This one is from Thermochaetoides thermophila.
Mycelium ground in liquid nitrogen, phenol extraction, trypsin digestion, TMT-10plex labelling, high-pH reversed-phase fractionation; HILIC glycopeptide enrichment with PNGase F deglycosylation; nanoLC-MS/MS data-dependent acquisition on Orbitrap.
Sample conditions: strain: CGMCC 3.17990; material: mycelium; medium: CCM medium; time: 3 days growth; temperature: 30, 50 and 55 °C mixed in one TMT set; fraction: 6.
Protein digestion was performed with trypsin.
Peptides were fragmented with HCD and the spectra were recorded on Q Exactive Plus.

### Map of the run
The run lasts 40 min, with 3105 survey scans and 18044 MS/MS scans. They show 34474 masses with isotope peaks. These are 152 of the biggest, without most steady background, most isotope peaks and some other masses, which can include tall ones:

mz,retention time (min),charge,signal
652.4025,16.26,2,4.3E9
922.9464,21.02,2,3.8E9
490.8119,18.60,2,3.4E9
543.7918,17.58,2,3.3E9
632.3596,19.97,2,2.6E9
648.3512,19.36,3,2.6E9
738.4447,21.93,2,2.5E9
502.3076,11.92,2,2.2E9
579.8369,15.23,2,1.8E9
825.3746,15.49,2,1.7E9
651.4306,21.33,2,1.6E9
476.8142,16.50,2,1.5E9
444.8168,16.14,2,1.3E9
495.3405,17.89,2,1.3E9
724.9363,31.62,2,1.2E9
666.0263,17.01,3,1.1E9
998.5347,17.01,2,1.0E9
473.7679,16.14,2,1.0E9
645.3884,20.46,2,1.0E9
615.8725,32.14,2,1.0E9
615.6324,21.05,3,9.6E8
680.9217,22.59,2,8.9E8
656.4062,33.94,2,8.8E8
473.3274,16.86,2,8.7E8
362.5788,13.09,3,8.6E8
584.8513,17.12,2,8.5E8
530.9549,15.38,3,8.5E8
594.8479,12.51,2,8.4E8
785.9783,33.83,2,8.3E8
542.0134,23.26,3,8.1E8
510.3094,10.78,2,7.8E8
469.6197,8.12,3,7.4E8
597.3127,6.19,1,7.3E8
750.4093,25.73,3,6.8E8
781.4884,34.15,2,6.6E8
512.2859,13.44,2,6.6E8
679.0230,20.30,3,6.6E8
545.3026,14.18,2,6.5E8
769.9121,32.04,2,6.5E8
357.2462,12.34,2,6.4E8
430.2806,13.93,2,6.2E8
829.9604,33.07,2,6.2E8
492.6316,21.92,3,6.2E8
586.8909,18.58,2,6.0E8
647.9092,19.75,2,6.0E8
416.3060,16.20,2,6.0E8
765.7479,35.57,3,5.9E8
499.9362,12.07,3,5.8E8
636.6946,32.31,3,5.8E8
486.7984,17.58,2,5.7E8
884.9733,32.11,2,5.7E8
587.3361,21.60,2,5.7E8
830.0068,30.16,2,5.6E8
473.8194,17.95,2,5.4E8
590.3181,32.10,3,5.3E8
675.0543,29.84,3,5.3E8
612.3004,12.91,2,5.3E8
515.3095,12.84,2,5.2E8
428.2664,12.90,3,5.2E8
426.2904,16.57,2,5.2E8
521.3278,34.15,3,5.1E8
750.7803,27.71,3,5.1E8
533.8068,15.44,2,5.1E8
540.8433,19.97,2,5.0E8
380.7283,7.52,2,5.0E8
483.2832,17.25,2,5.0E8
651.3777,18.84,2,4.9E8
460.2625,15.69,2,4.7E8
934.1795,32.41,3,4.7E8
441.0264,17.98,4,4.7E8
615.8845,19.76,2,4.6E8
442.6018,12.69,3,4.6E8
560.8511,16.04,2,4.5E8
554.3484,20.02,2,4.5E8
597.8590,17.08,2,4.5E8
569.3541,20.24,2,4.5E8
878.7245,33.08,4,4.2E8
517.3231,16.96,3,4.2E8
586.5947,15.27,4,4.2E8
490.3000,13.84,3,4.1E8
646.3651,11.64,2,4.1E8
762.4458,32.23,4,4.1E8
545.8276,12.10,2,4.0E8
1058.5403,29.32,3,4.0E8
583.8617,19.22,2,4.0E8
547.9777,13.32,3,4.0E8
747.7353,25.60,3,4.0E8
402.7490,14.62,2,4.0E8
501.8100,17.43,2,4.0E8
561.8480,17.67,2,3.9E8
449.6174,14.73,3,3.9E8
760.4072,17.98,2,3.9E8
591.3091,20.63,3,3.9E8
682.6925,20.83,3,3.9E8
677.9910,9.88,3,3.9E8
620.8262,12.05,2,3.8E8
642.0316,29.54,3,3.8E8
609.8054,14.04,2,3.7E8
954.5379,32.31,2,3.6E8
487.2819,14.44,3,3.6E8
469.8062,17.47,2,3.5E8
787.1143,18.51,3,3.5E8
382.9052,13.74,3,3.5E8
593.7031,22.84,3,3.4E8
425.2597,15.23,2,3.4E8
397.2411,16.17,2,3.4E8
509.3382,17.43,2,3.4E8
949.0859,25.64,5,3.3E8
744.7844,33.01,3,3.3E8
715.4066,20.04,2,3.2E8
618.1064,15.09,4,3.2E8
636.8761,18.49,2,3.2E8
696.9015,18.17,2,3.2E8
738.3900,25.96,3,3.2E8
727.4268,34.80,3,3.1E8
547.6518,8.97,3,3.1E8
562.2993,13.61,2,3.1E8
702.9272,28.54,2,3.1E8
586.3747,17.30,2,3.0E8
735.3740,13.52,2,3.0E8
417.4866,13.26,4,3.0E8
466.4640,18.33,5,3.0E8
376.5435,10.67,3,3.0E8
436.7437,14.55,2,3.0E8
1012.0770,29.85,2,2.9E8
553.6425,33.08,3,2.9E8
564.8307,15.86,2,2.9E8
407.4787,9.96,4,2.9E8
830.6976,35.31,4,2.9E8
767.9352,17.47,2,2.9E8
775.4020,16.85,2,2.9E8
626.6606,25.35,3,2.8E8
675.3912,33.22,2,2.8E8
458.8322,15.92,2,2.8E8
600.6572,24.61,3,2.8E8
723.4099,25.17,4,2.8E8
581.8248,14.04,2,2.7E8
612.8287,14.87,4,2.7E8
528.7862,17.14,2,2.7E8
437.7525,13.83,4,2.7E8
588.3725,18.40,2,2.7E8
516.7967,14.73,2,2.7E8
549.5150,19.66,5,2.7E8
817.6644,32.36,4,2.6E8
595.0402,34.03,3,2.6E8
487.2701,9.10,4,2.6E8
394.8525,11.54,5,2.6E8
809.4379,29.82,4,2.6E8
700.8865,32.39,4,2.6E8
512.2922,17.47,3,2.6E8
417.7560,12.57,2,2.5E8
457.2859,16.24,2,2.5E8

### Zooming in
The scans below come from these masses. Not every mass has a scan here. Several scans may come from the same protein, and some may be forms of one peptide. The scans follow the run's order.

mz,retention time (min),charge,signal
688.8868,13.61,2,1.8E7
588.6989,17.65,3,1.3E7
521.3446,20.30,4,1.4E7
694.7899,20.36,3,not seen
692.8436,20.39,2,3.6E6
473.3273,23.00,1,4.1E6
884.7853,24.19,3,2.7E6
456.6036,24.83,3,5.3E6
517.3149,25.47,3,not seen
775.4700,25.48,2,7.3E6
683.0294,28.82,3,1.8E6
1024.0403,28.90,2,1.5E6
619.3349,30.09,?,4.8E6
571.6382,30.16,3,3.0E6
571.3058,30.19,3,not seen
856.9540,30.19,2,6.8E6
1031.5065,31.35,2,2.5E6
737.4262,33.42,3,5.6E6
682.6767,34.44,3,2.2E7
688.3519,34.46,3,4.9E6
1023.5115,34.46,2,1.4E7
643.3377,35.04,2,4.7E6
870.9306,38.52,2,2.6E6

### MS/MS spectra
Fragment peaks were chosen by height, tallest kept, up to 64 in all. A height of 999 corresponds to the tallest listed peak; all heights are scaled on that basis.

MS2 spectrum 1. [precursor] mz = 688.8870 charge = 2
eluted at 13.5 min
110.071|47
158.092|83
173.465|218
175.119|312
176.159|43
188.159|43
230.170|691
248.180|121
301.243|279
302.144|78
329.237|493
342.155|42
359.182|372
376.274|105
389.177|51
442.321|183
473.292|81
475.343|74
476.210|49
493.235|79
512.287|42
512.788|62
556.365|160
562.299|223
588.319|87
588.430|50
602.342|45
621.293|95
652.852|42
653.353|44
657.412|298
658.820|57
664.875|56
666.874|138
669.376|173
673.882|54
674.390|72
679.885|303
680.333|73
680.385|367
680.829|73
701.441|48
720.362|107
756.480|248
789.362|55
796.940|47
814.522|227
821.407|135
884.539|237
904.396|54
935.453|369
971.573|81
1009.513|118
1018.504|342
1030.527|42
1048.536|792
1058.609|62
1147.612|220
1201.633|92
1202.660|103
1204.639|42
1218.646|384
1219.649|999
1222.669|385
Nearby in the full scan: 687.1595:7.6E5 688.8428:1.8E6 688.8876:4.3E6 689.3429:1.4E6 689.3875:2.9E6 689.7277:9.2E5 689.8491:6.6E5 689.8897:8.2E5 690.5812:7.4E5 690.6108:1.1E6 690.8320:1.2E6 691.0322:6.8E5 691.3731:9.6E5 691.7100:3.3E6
Ranked matches:
1. (tmt)-VLNTVQSSGSR (99%)
From: Autophagy-related protein 27 (CTHT_0007140, G0RYL7, Chaetomium thermophilum)
Matched peaks:
* 175.12 = y1 +R
* 493.24 = y5
* 621.29 = y6 +Q
* 720.36 = y7 +V
* 821.41 = y8 +T
* 935.45 = y9 +N
* 1048.54 = y10 +L
* 329.24 = b1 +(tmt)-V
* 442.32 = b2 +L
* 556.37 = b3 +N
* 657.41 = b4 +T
* 756.48 = b5 +V
* 884.54 = b6 +Q
* 971.57 = b7 +S
* 1058.61 = b8 +S
* 1202.66 = b10 +GS
* 158.09 = y1-NH3
* 302.14 = y3-NH3
* 389.18 = y4-NH3
* 476.21 = y5-NH3
* 1030.53 = y10-H2O
* 301.24 = a1
* 679.89 = parent-H2O(2+)
* 230.17 = tag ion
* 680.39 = parent-H2O(2+) isotope

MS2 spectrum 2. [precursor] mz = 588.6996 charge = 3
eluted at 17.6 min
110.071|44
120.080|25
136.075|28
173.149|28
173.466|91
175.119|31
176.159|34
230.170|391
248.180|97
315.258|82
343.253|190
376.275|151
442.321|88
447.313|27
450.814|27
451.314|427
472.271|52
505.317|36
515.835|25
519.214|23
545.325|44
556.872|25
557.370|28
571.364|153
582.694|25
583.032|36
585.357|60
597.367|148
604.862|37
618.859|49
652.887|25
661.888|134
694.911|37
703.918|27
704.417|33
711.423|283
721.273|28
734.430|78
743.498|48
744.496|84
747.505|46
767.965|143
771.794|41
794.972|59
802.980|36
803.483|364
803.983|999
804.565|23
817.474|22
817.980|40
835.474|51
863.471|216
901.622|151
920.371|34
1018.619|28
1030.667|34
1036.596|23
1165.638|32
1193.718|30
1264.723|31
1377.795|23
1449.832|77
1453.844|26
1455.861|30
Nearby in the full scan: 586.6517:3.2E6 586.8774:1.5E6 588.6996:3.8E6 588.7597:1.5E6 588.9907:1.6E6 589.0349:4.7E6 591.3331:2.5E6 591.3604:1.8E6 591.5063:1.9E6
Ranked matches:
1. (tmt)-LVEYEPAK(tmt)K(tmt) (98%)
From: Autophagy-related protein 27 (CTHT_0007140, G0RYL7, Chaetomium thermophilum)
Matched peaks:
* 376.28 = y1 +K(tmt)
* 804.57 = y3 +AK(tmt)
* 901.62 = y4 +P
* 451.31 = y4(2+)
* 1030.67 = y5 +E
* 515.84 = y5(2+)
* 1193.72 = y6 +Y
* 597.37 = y6(2+)
* 661.89 = y7(2+) +E
* 711.42 = y8(2+) +V
* 343.25 = b1 +(tmt)-L
* 442.32 = b2 +V
* 571.36 = b3 +E
* 734.43 = b4 +Y
* 863.47 = b5 +E
* 694.91 = b8(2+) +PAK(tmt)
* 652.89 = y7-H2O(2+)
* 315.26 = a1
* 835.47 = a5
* 582.69 = parent-H2O(3+)
* 136.08 = imm(Y)
* 230.17 = tag ion
* 583.03 = parent-H2O(3+) isotope

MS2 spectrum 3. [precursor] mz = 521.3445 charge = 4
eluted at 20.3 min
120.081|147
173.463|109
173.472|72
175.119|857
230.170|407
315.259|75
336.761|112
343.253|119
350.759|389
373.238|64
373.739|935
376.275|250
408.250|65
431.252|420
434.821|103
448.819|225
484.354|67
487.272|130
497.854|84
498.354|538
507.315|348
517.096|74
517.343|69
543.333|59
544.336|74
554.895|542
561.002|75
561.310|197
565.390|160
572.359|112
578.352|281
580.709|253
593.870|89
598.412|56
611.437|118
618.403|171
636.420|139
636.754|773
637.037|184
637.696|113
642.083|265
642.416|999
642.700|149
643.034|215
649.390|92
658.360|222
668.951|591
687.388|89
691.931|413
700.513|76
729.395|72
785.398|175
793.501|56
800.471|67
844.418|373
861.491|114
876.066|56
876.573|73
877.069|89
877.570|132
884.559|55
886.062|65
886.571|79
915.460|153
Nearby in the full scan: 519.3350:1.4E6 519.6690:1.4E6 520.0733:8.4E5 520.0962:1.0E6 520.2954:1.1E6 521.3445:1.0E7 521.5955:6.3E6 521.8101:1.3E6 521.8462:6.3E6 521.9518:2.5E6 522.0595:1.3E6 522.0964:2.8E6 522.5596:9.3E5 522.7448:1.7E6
Ranked matches:
1. (tmt)-IK(tmt)PVVIIN(deam)K(tmt)VDR (99%)
From: Elongation factor 2 (CTHT_0033570, G0S5T7, Chaetomium thermophilum)
Matched peaks:
* 175.12 = y1 +R
* 373.74 = y4(2+) +K(tmt)VD
* 861.49 = y5 +N(deam)
* 431.25 = y5(2+)
* 544.34 = y7(2+) +II
* 593.87 = y8(2+) +V
* 691.93 = y10(2+) +PV
* 580.71 = y11(3+) +K(tmt)
* 343.25 = b1 +(tmt)-I
* 700.51 = b2 +K(tmt)
* 350.76 = b2(2+)
* 448.82 = b4(2+) +PV
* 498.35 = b5(2+) +V
* 554.90 = b6(2+) +I
* 611.44 = b7(2+) +I
* 668.95 = b8(2+) +N(deam)
* 565.39 = b9(3+) +K(tmt)
* 598.41 = b10(3+) +V
* 636.75 = b11(3+) +D
* 315.26 = a1
* 572.36 = internal N(deam)K(tmt)V
* 687.39 = internal N(deam)K(tmt)VD
* 230.17 = tag ion

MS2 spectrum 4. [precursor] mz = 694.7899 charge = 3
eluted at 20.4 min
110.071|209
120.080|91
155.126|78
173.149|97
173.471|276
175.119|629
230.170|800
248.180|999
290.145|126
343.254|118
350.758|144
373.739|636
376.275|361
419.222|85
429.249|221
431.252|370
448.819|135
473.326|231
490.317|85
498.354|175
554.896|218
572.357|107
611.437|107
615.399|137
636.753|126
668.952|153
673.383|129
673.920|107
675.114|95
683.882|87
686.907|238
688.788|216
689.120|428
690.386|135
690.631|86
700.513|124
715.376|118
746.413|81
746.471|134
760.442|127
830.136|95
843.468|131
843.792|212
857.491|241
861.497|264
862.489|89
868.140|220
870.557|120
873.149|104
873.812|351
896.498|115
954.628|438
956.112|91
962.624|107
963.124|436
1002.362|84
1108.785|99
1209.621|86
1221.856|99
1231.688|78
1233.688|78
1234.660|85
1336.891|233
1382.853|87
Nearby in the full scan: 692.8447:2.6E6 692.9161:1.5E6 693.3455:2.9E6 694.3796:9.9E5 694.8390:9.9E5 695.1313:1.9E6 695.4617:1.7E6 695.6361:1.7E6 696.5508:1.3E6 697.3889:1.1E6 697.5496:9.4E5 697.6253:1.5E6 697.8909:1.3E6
Same neutral mass as scan 3, at another charge and at about the same time. The peaks in common include that scan's b5(2+), b6(2+), b7(2+), b8(2+), y1, y4(2+), y5 and y5(2+).
Ranked matches:
1. (tmt)-IK(tmt)PVVIIN(deam)K(tmt)VDR (99%)
From: Elongation factor 2 (CTHT_0033570, G0S5T7, Chaetomium thermophilum)
Matched peaks:
* 175.12 = y1 +R
* 290.15 = y2 +D
* 746.47 = y4 +K(tmt)V
* 373.74 = y4(2+)
* 861.50 = y5 +N(deam)
* 431.25 = y5(2+)
* 1382.85 = y10
* 870.56 = y11(2+) +K(tmt)
* 343.25 = b1 +(tmt)-I
* 700.51 = b2 +K(tmt)
* 350.76 = b2(2+)
* 448.82 = b4(2+) +PV
* 498.35 = b5(2+) +V
* 1108.79 = b6 +I
* 554.90 = b6(2+)
* 1221.86 = b7 +I
* 611.44 = b7(2+)
* 1336.89 = b8 +N(deam)
* 668.95 = b8(2+)
* 954.63 = b11(2+) +K(tmt)VD
* 688.79 = parent-H2O(3+)
* 689.12 = parent-NH3(3+)
* 572.36 = internal N(deam)K(tmt)V
* 230.17 = tag ion

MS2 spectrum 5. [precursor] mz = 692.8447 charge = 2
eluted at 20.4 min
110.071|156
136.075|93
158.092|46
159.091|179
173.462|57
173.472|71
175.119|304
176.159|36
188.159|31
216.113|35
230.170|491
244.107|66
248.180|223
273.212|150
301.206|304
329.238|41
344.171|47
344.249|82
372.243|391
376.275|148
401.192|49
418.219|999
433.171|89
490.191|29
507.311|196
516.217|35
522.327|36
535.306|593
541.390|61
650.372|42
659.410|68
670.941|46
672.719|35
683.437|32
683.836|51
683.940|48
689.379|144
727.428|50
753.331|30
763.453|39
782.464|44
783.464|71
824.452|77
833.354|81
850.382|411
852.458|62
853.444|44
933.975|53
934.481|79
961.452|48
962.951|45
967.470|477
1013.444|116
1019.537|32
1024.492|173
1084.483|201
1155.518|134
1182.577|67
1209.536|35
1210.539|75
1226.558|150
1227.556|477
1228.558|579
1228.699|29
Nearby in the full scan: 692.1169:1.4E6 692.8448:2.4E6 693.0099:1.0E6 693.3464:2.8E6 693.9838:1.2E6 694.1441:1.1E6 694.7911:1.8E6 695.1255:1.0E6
Ranked matches:
1. (tmt)-AAYPGYDGWR (99%)
From: Carboxylic ester hydrolase (CTHT_0019650, G0S349, Chaetomium thermophilum)
Matched peaks:
* 175.12 = y1 +R
* 418.22 = y3 +GW
* 753.33 = y6 +GYD
* 850.38 = y7 +P
* 1013.44 = y8 +Y
* 1084.48 = y9 +A
* 301.21 = b1 +(tmt)-A
* 372.24 = b2 +A
* 535.31 = b3 +Y
* 689.38 = b5 +PG
* 967.47 = b7 +YD
* 1024.49 = b8 +G
* 158.09 = y1-NH3
* 344.17 = y2-NH3
* 401.19 = y3-NH3
* 516.22 = y4-NH3
* 833.35 = y7-NH3
* 273.21 = a1
* 344.25 = a2
* 507.31 = a3
* 683.84 = parent-H2O(2+)
* 216.11 = internal GW-CO
* 244.11 = internal GW
* 433.17 = internal PGYD
* 490.19 = internal PGYDG
* 136.08 = imm(Y)
* 159.09 = imm(W)
* 230.17 = tag ion

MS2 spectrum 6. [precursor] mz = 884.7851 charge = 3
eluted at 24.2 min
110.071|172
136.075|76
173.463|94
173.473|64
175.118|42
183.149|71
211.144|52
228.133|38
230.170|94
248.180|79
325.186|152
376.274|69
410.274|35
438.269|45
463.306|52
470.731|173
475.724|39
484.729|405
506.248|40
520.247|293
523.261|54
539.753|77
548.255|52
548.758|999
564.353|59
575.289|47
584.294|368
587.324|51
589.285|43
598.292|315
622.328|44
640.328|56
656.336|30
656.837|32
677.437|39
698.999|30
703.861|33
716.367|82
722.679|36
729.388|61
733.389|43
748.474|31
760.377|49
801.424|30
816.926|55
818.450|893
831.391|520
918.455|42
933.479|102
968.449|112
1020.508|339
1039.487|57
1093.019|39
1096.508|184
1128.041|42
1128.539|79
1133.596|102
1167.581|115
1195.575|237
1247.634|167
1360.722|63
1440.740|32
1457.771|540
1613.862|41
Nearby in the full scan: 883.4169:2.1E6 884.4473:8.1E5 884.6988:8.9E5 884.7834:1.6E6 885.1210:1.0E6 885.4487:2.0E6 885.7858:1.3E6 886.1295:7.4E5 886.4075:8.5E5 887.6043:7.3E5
Ranked matches: unidentified

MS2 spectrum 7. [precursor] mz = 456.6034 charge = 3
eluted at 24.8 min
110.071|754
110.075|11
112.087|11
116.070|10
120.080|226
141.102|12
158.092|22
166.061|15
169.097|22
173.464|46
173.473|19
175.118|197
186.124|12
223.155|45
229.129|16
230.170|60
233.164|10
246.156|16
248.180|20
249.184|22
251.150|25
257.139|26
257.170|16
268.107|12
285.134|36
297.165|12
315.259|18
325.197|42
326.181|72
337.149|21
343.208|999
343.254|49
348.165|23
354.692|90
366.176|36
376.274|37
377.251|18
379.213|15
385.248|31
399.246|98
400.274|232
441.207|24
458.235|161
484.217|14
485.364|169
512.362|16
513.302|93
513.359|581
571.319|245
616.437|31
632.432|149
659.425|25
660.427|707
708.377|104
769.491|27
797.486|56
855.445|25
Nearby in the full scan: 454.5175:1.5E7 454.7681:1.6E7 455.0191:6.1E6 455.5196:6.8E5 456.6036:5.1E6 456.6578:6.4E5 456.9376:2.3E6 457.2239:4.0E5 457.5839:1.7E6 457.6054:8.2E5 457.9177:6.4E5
Ranked matches:
1. (tmt)-LGIFHIDPAR (99%)
From: Putative molybdenum ion binding protein (CTHT_0033010, G0S5H8, Chaetomium thermophilum)
Matched peaks:
* 175.12 = y1 +R
* 246.16 = y2 +A
* 343.21 = y3 +P
* 458.24 = y4 +D
* 571.32 = y5 +I
* 708.38 = y6 +H
* 354.69 = y6(2+)
* 855.45 = y7 +F
* 343.25 = b1 +(tmt)-L
* 400.27 = b2 +G
* 513.36 = b3 +I
* 660.43 = b4 +F
* 797.49 = b5 +H
* 399.25 = b5(2+)
* 513.30 = b7(2+) +ID
* 158.09 = y1-NH3
* 229.13 = y2-NH3
* 325.20 = y3-H2O
* 326.18 = y3-NH3
* 441.21 = y4-NH3
* 315.26 = a1
* 485.36 = a3
* 632.43 = a4
* 769.49 = a5
* 141.10 = internal PA-CO
* 169.10 = internal PA
* 223.16 = internal HI-CO
* 251.15 = internal HI
* 257.14 = internal FH-CO
* 285.13 = internal FH
* 366.18 = internal HID
* 110.07 = imm(H)
* 112.09 = imm(R-NH3)
* 120.08 = imm(F)
* 230.17 = tag ion

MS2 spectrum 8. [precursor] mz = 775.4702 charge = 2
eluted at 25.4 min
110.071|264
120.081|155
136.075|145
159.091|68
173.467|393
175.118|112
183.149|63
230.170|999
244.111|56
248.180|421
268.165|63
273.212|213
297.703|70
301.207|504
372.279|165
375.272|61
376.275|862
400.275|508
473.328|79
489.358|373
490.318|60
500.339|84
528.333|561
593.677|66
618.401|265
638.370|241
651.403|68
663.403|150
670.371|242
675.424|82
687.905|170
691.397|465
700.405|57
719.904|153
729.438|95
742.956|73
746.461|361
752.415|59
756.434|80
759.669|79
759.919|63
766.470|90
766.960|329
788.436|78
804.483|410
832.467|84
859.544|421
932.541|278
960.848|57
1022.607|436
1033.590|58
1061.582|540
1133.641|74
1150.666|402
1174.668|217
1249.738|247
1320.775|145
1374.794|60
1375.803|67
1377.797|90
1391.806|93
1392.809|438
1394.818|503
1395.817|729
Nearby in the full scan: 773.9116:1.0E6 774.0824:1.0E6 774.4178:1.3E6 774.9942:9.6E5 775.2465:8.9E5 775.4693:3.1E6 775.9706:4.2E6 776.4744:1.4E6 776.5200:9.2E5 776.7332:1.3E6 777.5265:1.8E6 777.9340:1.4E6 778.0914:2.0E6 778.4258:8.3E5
Ranked matches:
1. (tmt)-AVQYLQEIK(tmt) (99%)
From: Elongation factor 2 (CTHT_0033570, G0S5T7, Chaetomium thermophilum)
Matched peaks:
* 376.28 = y1 +K(tmt)
* 489.36 = y2 +I
* 618.40 = y3 +E
* 746.46 = y4 +Q
* 859.54 = y5 +L
* 1022.61 = y6 +Y
* 1150.67 = y7 +Q
* 1249.74 = y8 +V
* 301.21 = b1 +(tmt)-A
* 400.28 = b2 +V
* 528.33 = b3 +Q
* 691.40 = b4 +Y
* 804.48 = b5 +L
* 932.54 = b6 +Q
* 1061.58 = b7 +E
* 1174.67 = b8 +I
* 729.44 = y4-NH3
* 1133.64 = y7-NH3
* 273.21 = a1
* 372.28 = a2
* 500.34 = a3
* 663.40 = a4
* 1033.59 = a7
* 766.47 = parent-H2O(2+)
* 766.96 = parent-NH3(2+)
* 136.08 = imm(Y)
* 230.17 = tag ion

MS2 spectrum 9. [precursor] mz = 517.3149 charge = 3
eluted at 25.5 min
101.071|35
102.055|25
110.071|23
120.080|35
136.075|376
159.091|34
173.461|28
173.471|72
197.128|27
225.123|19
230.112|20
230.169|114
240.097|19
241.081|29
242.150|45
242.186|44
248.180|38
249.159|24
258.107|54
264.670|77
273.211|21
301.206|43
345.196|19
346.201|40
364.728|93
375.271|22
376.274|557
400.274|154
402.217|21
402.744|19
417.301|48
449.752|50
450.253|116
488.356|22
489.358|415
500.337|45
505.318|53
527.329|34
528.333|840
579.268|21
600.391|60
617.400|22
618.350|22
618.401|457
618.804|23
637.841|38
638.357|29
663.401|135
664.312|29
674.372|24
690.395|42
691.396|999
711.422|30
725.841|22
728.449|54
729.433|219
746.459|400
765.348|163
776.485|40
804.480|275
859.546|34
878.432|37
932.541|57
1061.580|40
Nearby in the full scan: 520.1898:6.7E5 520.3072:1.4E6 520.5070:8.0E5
Same neutral mass as scan 8, in a different charge state and at about the same time. Shared peaks include that scan's b5, b6, b7, y1, y2, y3, y4 and y5.
Ranked matches:
1. (tmt)-AVQYLQEIK(tmt) (99%)
From: Elongation factor 2 (CTHT_0033570, G0S5T7, Chaetomium thermophilum)
Matched peaks:
* 376.27 = y1 +K(tmt)
* 489.36 = y2 +I
* 618.40 = y3 +E
* 746.46 = y4 +Q
* 859.55 = y5 +L
* 301.21 = b1 +(tmt)-A
* 400.27 = b2 +V
* 528.33 = b3 +Q
* 691.40 = b4 +Y
* 804.48 = b5 +L
* 932.54 = b6 +Q
* 1061.58 = b7 +E
* 600.39 = y3-H2O
* 728.45 = y4-H2O
* 729.43 = y4-NH3
* 364.73 = y4-H2O(2+)
* 674.37 = b4-NH3
* 273.21 = a1
* 500.34 = a3
* 663.40 = a4
* 776.49 = a5
* 230.11 = internal QE-CO
* 240.10 = internal QE-H2O
* 242.15 = internal LQ
* 258.11 = internal QE
* 101.07 = imm(Q)
* 102.06 = imm(E)
* 136.08 = imm(Y)
* 230.17 = tag ion

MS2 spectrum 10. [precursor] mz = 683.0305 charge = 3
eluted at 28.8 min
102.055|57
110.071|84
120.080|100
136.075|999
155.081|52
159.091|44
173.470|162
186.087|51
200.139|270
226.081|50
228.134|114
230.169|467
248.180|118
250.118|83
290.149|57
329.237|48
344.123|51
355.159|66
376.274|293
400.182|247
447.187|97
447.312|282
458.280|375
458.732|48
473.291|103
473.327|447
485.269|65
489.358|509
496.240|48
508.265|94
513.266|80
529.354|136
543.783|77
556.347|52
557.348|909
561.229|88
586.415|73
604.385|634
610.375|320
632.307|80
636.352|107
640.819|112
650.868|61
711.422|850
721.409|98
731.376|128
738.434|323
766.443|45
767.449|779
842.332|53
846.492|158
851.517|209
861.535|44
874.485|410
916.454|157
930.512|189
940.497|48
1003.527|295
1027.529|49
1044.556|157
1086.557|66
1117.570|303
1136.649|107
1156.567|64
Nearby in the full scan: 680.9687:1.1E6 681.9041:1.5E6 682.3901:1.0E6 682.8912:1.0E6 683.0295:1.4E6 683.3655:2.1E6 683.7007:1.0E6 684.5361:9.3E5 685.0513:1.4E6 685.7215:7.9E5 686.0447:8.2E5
Ranked matches:
1. (tmt)-VEVPGYENYYDK(tmt)L (99%)
From: Elongation factor 2 (CTHT_0033570, G0S5T7, Chaetomium thermophilum)
Matched peaks:
* 489.36 = y2 +K(tmt)L
* 604.39 = y3 +D
* 767.45 = y4 +Y
* 930.51 = y5 +Y
* 1044.56 = y6 +N
* 329.24 = b1 +(tmt)-V
* 458.28 = b2 +E
* 557.35 = b3 +V
* 711.42 = b5 +PG
* 874.49 = b6 +Y
* 1003.53 = b7 +E
* 1117.57 = b8 +N
* 1027.53 = y6-NH3
* 1156.57 = y7-NH3
* 529.35 = a3
* 846.49 = a6
* 155.08 = internal PG
* 447.19 = internal PGYE
* 473.29 = internal DK(tmt)
* 561.23 = internal PGYEN
* 636.35 = internal YDK(tmt)
* 102.06 = imm(E)
* 136.08 = imm(Y)
* 230.17 = tag ion

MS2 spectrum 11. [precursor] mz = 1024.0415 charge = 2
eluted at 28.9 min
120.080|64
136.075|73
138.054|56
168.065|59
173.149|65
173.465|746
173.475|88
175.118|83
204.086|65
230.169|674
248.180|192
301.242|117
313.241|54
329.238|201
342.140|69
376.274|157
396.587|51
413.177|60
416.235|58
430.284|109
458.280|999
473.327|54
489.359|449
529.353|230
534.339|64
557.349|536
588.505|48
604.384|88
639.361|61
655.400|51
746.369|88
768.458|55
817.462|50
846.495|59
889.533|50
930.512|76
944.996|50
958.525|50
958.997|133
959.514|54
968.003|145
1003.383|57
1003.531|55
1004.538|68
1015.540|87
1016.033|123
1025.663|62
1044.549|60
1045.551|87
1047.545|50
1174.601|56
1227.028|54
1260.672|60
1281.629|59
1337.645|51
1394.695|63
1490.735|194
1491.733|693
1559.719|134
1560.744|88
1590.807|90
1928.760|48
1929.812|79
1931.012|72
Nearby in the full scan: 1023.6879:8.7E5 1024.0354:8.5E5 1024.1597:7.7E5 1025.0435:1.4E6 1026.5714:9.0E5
The same neutral mass as scan 10, at another charge and at about the same time. Recurring here: scan 10's b1, b2, b3, b7, y2, y3, y5 and y6.
Ranked matches:
1. (tmt)-VEVPGYENYYDK(tmt)L (99%)
From: Elongation factor 2 (CTHT_0033570, G0S5T7, Chaetomium thermophilum)
Matched peaks:
* 489.36 = y2 +K(tmt)L
* 604.38 = y3 +D
* 930.51 = y5 +YY
* 1044.55 = y6 +N
* 1490.74 = y10
* 329.24 = b1 +(tmt)-V
* 458.28 = b2 +E
* 557.35 = b3 +V
* 1003.53 = b7
* 301.24 = a1
* 430.28 = a2
* 529.35 = a3
* 136.08 = imm(Y)
* 230.17 = tag ion
* 1004.54 = b7 isotope

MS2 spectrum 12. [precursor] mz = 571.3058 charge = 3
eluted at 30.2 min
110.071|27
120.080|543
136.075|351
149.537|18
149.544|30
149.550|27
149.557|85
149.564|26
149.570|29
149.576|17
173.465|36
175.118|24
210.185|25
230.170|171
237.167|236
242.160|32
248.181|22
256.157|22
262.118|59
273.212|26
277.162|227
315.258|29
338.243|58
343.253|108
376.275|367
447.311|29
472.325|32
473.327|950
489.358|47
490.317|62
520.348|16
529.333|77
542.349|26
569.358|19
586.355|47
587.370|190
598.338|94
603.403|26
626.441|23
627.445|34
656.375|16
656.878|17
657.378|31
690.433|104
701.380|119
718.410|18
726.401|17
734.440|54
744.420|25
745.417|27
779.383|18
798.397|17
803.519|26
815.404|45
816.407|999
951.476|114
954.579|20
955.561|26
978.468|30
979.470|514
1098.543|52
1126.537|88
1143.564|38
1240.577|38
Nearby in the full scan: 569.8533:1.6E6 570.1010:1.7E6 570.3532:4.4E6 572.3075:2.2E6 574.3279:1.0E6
Ranked matches:
1. (tmt)-LWGDNYFNPK(tmt) (90%)
From: Elongation factor 2 (CTHT_0033570, G0S5T7, Chaetomium thermophilum)
Matched peaks:
* 376.28 = y1 +K(tmt)
* 473.33 = y2 +P
* 237.17 = y2(2+)
* 587.37 = y3 +N
* 734.44 = y4 +F
* 343.25 = b1 +(tmt)-L
* 529.33 = b2 +W
* 586.36 = b3 +G
* 701.38 = b4 +D
* 569.36 = y3-H2O
* 798.40 = b5-NH3
* 315.26 = a1
* 262.12 = internal FN
* 120.08 = imm(F)
* 136.08 = imm(Y)
* 230.17 = tag ion

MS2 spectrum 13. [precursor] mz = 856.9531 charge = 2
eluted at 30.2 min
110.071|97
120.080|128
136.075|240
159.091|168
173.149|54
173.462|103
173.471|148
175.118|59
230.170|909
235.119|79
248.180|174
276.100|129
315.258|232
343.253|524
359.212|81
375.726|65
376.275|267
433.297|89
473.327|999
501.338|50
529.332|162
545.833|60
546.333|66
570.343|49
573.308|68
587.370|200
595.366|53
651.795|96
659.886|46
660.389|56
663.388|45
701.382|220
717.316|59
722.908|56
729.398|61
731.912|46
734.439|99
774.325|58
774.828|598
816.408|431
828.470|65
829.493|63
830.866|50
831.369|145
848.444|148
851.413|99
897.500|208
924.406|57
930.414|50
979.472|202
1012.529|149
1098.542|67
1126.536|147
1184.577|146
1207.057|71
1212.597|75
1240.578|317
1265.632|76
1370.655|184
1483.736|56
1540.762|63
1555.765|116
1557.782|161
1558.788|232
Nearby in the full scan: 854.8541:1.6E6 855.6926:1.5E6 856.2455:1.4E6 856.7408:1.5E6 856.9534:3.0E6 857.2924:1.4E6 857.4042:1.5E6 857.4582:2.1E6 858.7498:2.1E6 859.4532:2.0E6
Compared with scan 12, this peptide measures about 1.00 Da heavier. Shared peaks include that scan's b1, b2, b4, y1, y2, y3 and y4.
Ranked matches:
1. (tmt)-LWGDN(deam)YFNPK(tmt) (99%)
From: Elongation factor 2 (CTHT_0033570, G0S5T7, Chaetomium thermophilum)
Matched peaks:
* 376.28 = y1 +K(tmt)
* 473.33 = y2 +P
* 587.37 = y3 +N
* 734.44 = y4 +F
* 897.50 = y5 +Y
* 1012.53 = y6 +N(deam)
* 1184.58 = y8 +GD
* 1370.66 = y9 +W
* 343.25 = b1 +(tmt)-L
* 529.33 = b2 +W
* 701.38 = b4 +GD
* 816.41 = b5 +N(deam)
* 979.47 = b6 +Y
* 1126.54 = b7 +F
* 1240.58 = b8 +N
* 570.34 = y3-NH3
* 315.26 = a1
* 501.34 = a2
* 1098.54 = a7
* 848.44 = parent-NH3(2+)
* 120.08 = imm(F)
* 136.08 = imm(Y)
* 159.09 = imm(W)
* 230.17 = tag ion

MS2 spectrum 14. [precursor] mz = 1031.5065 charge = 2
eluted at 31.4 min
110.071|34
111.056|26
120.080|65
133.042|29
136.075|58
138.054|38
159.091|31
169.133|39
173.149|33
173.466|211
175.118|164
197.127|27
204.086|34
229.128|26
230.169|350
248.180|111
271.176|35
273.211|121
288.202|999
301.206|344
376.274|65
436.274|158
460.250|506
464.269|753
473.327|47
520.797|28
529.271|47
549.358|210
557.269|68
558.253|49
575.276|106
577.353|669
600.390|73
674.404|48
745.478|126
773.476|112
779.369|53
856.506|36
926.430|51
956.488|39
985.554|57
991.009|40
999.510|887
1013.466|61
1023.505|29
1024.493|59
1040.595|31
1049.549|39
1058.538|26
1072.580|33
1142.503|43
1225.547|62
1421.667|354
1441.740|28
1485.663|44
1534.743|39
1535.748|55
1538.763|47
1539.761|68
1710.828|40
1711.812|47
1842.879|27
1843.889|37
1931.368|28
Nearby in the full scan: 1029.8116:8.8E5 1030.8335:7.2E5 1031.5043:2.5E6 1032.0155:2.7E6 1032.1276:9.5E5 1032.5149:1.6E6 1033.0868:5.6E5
Ranked matches:
1. (tmt)-AYLPVM(ox)ESFGFN(deam)GDLR (99%)
From: Elongation factor 2 (CTHT_0033570, G0S5T7, Chaetomium thermophilum)
Matched peaks:
* 175.12 = y1 +R
* 288.20 = y2 +L
* 460.25 = y4 +GD
* 575.28 = y5 +N(deam)
* 779.37 = y7 +GF
* 926.43 = y8 +F
* 1013.47 = y9 +S
* 1142.50 = y10 +E
* 1485.66 = y13 +PVM(ox)
* 301.21 = b1 +(tmt)-A
* 464.27 = b2 +Y
* 577.35 = b3 +L
* 674.40 = b4 +P
* 773.48 = b5 +V
* 1049.55 = b7 +M(ox)E
* 271.18 = y2-NH3
* 557.27 = y5-H2O
* 558.25 = y5-NH3
* 1225.55 = y11-CH4SO
* 1421.67 = y13-CH4SO
* 1534.74 = y14-CH4SO
* 856.51 = b6-CH4SO
* 985.55 = b7-CH4SO
* 1072.58 = b8-CH4SO
* 1538.76 = b12-CH4SO
* 273.21 = a1
* 436.27 = a2
* 549.36 = a3
* 745.48 = a5
* 999.51 = parent-CH4SO(2+)
* 169.13 = internal PV-CO
* 197.13 = internal PV
* 120.08 = imm(F)
* 136.08 = imm(Y)
* 230.17 = tag ion
* 1535.75 = y14-CH4SO isotope
* 1539.76 = b12-CH4SO isotope

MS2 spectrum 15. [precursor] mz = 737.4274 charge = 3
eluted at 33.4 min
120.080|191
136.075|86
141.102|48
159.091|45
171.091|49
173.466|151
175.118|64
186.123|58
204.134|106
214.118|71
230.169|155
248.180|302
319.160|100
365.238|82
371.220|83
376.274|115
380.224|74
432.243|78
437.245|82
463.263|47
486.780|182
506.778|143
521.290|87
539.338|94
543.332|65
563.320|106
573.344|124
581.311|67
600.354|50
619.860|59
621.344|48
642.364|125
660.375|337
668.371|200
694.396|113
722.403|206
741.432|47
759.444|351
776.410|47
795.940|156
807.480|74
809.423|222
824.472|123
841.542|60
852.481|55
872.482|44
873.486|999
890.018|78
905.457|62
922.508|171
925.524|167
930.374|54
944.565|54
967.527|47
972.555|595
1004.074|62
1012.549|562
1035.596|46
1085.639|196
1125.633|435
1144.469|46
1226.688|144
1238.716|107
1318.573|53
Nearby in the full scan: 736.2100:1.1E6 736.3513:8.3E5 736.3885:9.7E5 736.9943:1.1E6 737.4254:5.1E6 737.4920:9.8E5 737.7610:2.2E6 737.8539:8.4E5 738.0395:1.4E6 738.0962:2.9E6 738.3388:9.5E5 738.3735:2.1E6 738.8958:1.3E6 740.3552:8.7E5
Ranked matches:
1. (tmt)-TIESVNVIISTYLD(cam)K(tmt) (70%)
From: Elongation factor 2 (CTHT_0033570, G0S5T7, Chaetomium thermophilum), if the peptide is right
Matched peaks:
* 376.27 = y1 +K(tmt)
* 824.47 = y4 +YLD(cam)
* 925.52 = y5 +T
* 463.26 = y5(2+)
* 1012.55 = y6 +S
* 506.78 = y6(2+)
* 1125.63 = y7 +I
* 563.32 = y7(2+)
* 1238.72 = y8 +I
* 619.86 = y8(2+)
* 573.34 = b3 +(tmt)-TIE
* 660.38 = b4 +S
* 759.44 = b5 +V
* 873.49 = b6 +N
* 972.56 = b7 +V
* 1085.64 = b8 +I
* 642.36 = b4-H2O
* 741.43 = b5-H2O
* 944.57 = a7
* 186.12 = internal VN-CO
* 214.12 = internal VN
* 136.08 = imm(Y)
* 230.17 = tag ion

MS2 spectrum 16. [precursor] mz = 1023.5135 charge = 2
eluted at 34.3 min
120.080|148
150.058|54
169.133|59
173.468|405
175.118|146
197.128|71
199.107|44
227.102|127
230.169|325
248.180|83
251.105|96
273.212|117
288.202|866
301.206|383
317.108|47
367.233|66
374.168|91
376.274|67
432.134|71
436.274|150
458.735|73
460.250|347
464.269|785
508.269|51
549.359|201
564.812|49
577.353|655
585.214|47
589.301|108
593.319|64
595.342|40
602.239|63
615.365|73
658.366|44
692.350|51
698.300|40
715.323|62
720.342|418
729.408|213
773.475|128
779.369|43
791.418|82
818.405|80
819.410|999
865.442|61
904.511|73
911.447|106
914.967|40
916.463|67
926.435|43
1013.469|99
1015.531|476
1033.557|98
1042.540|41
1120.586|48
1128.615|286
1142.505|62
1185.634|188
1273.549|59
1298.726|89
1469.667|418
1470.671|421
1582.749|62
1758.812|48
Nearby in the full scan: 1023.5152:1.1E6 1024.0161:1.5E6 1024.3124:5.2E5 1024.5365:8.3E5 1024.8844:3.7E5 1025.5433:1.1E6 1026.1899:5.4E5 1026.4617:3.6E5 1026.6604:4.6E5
Against scan 14, this peptide measures about 15.99 Da lighter. The peaks in common include scan 14's b5, y1, y2, y4, y7, y8, y9 and y10. Moved by the same mass: scan 14's b7 to 1033.56, y13 to 1469.67.
Ranked matches:
1. (tmt)-AYLPVMESFGFN(deam)GDLR (95%)
From: Elongation factor 2 (CTHT_0033570, G0S5T7, Chaetomium thermophilum)
Matched peaks:
* 175.12 = y1 +R
* 288.20 = y2 +L
* 460.25 = y4 +GD
* 779.37 = y7 +GFN(deam)
* 926.44 = y8 +F
* 1013.47 = y9 +S
* 1142.51 = y10 +E
* 1273.55 = y11 +M
* 1469.67 = y13 +PV
* 1582.75 = y14 +L
* 301.21 = b1 +(tmt)-A
* 464.27 = b2 +Y
* 577.35 = b3 +L
* 773.48 = b5 +PV
* 904.51 = b6 +M
* 1033.56 = b7 +E
* 1120.59 = b8 +S
* 1758.81 = b14
* 273.21 = a1
* 436.27 = a2
* 549.36 = a3
* 169.13 = internal PV-CO
* 197.13 = internal PV
* 120.08 = imm(F)
* 230.17 = tag ion
* 1470.67 = y13 isotope

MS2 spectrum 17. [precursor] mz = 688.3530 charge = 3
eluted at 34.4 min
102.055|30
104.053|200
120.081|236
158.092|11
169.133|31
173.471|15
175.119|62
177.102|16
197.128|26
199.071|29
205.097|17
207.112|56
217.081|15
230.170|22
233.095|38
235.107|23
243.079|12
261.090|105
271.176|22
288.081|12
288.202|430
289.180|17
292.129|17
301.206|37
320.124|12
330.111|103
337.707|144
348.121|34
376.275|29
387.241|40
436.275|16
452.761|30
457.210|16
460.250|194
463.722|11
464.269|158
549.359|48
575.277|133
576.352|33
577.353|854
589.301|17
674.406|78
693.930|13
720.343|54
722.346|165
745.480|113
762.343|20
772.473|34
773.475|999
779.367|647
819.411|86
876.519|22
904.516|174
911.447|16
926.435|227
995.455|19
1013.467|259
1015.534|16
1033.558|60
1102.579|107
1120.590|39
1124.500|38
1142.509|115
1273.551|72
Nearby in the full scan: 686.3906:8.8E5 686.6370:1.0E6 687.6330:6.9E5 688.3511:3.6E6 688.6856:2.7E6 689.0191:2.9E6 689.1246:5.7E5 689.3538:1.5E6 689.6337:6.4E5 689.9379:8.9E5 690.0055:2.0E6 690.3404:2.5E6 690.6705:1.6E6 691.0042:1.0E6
Ranked matches:
1. (tmt)-AYLPVM(ox)ESFGFN(deam)GDLR with an M+1 precursor (90%)
From: Elongation factor 2 (CTHT_0033570, G0S5T7, Chaetomium thermophilum)
Matched peaks:
* 175.12 = y1 +R
* 288.20 = y2 +L
* 460.25 = y4 +GD
* 575.28 = y5 +N(deam)
* 722.35 = y6 +F
* 779.37 = y7 +G
* 926.44 = y8 +F
* 463.72 = y8(2+)
* 1013.47 = y9 +S
* 1142.51 = y10 +E
* 301.21 = b1 +(tmt)-A
* 464.27 = b2 +Y
* 577.35 = b3 +L
* 674.41 = b4 +P
* 773.48 = b5 +V
* 158.09 = y1-NH3
* 271.18 = y2-NH3
* 762.34 = y7-NH3
* 995.46 = y9-H2O
* 1124.50 = y10-H2O
* 436.28 = a2
* 549.36 = a3
* 745.48 = a5
* 169.13 = internal PV-CO
* 177.10 = internal FG-CO
* 197.13 = internal PV
* 199.07 = internal ES-H2O
* 205.10 = internal FG
* 207.11 = internal SF-CO
* 217.08 = internal ES
* 235.11 = internal SF
* 288.08 = internal N(deam)GD
* 292.13 = internal SFG
* 320.12 = internal GFN(deam)
* 102.06 = imm(E)
* 104.05 = imm(M)
* 120.08 = imm(F)
* 230.17 = tag ion

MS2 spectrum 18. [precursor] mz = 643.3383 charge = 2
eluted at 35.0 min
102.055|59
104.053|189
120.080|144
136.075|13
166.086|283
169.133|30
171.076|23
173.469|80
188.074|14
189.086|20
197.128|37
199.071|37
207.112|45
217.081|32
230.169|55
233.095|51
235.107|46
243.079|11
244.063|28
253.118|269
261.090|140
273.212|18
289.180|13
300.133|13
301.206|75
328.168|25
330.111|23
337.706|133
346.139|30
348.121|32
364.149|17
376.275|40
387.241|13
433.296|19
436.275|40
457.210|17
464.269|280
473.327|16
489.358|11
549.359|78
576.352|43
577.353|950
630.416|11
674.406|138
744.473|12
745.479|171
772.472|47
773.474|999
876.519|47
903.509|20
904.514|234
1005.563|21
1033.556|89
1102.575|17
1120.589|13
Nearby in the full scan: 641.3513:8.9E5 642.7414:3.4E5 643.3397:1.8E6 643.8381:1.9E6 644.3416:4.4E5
Against scan 16, the neutral mass is about 760.35 Da lighter. Shared peaks include that scan's b1, b2, b3, b5, b6, b7 and b8. Moved by the same mass: scan 16's y8 to 166.09 (y1 here), y9 to 253.12 (y2 here).
Ranked matches:
1. (tmt)-AYLPVMESF (99%)
From: Elongation factor 2 (CTHT_0033570, G0S5T7, Chaetomium thermophilum)
Matched peaks:
* 166.09 = y1 +F
* 253.12 = y2 +S
* 301.21 = b1 +(tmt)-A
* 464.27 = b2 +Y
* 577.35 = b3 +L
* 674.41 = b4 +P
* 773.47 = b5 +V
* 904.51 = b6 +M
* 1033.56 = b7 +E
* 1120.59 = b8 +S
* 235.11 = y2-H2O
* 364.15 = y3-H2O
* 1102.58 = b8-H2O
* 273.21 = a1
* 436.28 = a2
* 549.36 = a3
* 745.48 = a5
* 876.52 = a6
* 1005.56 = a7
* 169.13 = internal PV-CO
* 189.09 = internal ES-CO
* 197.13 = internal PV
* 199.07 = internal ES-H2O
* 217.08 = internal ES
* 233.10 = internal ME-CO
* 243.08 = internal ME-H2O
* 261.09 = internal ME
* 328.17 = internal PVM
* 330.11 = internal MES-H2O
* 348.12 = internal MES
* 457.21 = internal PVME
* 102.06 = imm(E)
* 104.05 = imm(M)
* 120.08 = imm(F)
* 136.08 = imm(Y)
* 230.17 = tag ion

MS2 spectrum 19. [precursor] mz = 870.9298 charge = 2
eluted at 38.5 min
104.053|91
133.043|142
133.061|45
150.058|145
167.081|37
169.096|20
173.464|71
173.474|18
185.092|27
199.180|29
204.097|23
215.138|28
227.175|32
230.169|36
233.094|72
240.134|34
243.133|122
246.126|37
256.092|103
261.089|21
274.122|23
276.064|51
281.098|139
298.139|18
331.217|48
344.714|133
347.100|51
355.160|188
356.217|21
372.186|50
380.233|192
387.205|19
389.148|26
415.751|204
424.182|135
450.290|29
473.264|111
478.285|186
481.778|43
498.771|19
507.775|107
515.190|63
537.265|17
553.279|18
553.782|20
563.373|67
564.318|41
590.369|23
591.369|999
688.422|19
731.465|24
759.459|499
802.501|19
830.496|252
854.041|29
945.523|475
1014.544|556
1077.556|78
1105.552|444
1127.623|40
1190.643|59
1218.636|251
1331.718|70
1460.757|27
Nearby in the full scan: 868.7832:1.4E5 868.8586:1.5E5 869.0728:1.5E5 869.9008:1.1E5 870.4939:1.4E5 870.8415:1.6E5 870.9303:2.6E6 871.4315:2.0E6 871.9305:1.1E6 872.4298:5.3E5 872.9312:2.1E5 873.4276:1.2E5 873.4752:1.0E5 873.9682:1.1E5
Ranked matches:
1. (tmt)-TFLPAADC(cam)LLEMM (99%)
From: Elongation factor 2 (CTHT_0033570, G0S5T7, Chaetomium thermophilum)
Matched peaks:
* 150.06 = y1 +M
* 281.10 = y2 +M
* 331.22 = b1 +(tmt)-T
* 478.29 = b2 +F
* 591.37 = b3 +L
* 688.42 = b4 +P
* 759.46 = b5 +A
* 830.50 = b6 +A
* 945.52 = b7 +D
* 1105.55 = b8 +C(cam)
* 1218.64 = b9 +L
* 1331.72 = b10 +L
* 1460.76 = b11 +E
* 450.29 = a2
* 563.37 = a3
* 731.47 = a5
* 802.50 = a6
* 1077.56 = a8
* 1190.64 = a9
* 169.10 = internal PA
* 199.18 = internal LL-CO
* 215.14 = internal LE-CO
* 227.18 = internal LL
* 233.09 = internal EM-CO
* 240.13 = internal PAA
* 243.13 = internal LE
* 246.13 = internal C(cam)L-CO
* 261.09 = internal EM
* 274.12 = internal C(cam)L
* 276.06 = internal DC(cam)
* 347.10 = internal ADC(cam)
* 355.16 = internal PAAD
* 356.22 = internal LLE
* 387.21 = internal C(cam)LL
* 389.15 = internal DC(cam)L
* 515.19 = internal PAADC(cam)
* 104.05 = imm(M)
* 133.04 = imm(C(cam))
* 230.17 = tag ion

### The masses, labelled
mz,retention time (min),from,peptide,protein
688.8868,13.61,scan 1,(tmt)-VLNTVQSSGSR,Autophagy-related protein 27 (G0RYL7)
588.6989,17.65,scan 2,(tmt)-LVEYEPAK(tmt)K(tmt),Autophagy-related protein 27 (G0RYL7)
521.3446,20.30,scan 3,(tmt)-IK(tmt)PVVIIN(deam)K(tmt)VDR,Elongation factor 2 (G0S5T7)
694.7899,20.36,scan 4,(tmt)-IK(tmt)PVVIIN(deam)K(tmt)VDR,Elongation factor 2 (G0S5T7)
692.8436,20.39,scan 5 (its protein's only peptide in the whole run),(tmt)-AAYPGYDGWR,Carboxylic ester hydrolase (G0S349) (rests on one peptide)
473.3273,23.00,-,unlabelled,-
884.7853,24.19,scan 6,unlabelled,-
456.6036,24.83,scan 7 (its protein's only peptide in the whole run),(tmt)-LGIFHIDPAR,Putative molybdenum ion binding protein (G0S5H8) (rests on one peptide)
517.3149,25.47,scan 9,(tmt)-AVQYLQEIK(tmt),Elongation factor 2 (G0S5T7)
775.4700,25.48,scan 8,(tmt)-AVQYLQEIK(tmt),Elongation factor 2 (G0S5T7)
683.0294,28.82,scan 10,(tmt)-VEVPGYENYYDK(tmt)L,Elongation factor 2 (G0S5T7)
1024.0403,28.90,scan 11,(tmt)-VEVPGYENYYDK(tmt)L,Elongation factor 2 (G0S5T7)
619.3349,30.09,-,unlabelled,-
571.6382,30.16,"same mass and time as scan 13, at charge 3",(tmt)-LWGDN(deam)YFNPK(tmt),Elongation factor 2 (G0S5T7)
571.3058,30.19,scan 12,(tmt)-LWGDNYFNPK(tmt),Elongation factor 2 (G0S5T7)
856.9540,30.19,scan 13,(tmt)-LWGDN(deam)YFNPK(tmt),Elongation factor 2 (G0S5T7)
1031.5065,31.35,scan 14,(tmt)-AYLPVM(ox)ESFGFN(deam)GDLR,Elongation factor 2 (G0S5T7)
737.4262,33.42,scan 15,(tmt)-TIESVNVIISTYLD(cam)K(tmt) (uncertain),"Elongation factor 2 (G0S5T7), if the peptide is right"
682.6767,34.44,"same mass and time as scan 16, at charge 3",(tmt)-AYLPVMESFGFN(deam)GDLR,Elongation factor 2 (G0S5T7)
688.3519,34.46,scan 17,(tmt)-AYLPVM(ox)ESFGFN(deam)GDLR with an M+1 precursor,Elongation factor 2 (G0S5T7)
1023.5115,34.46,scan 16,(tmt)-AYLPVMESFGFN(deam)GDLR,Elongation factor 2 (G0S5T7)
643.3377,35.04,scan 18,(tmt)-AYLPVMESF,Elongation factor 2 (G0S5T7)
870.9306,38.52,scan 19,(tmt)-TFLPAADC(cam)LLEMM,Elongation factor 2 (G0S5T7)

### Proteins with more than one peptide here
- Scans 1 and 2: 2 peptides of Autophagy-related protein 27 (CTHT_0007140, G0RYL7, Chaetomium thermophilum). These scans cover residues 191-199 and 342-352 of its 358 residues.
- Scans 3, 4, 8, 9, 10, 11, 12, 13, 14, 16, 17, 18 and 19: 7 peptides of Elongation factor 2 (CTHT_0033570, G0S5T7, Chaetomium thermophilum). These scans cover residues 153-164, 246-255, 328-340, 654-662, 772-787 and 833-845 of its 845 residues. Scan 15 may belong here too.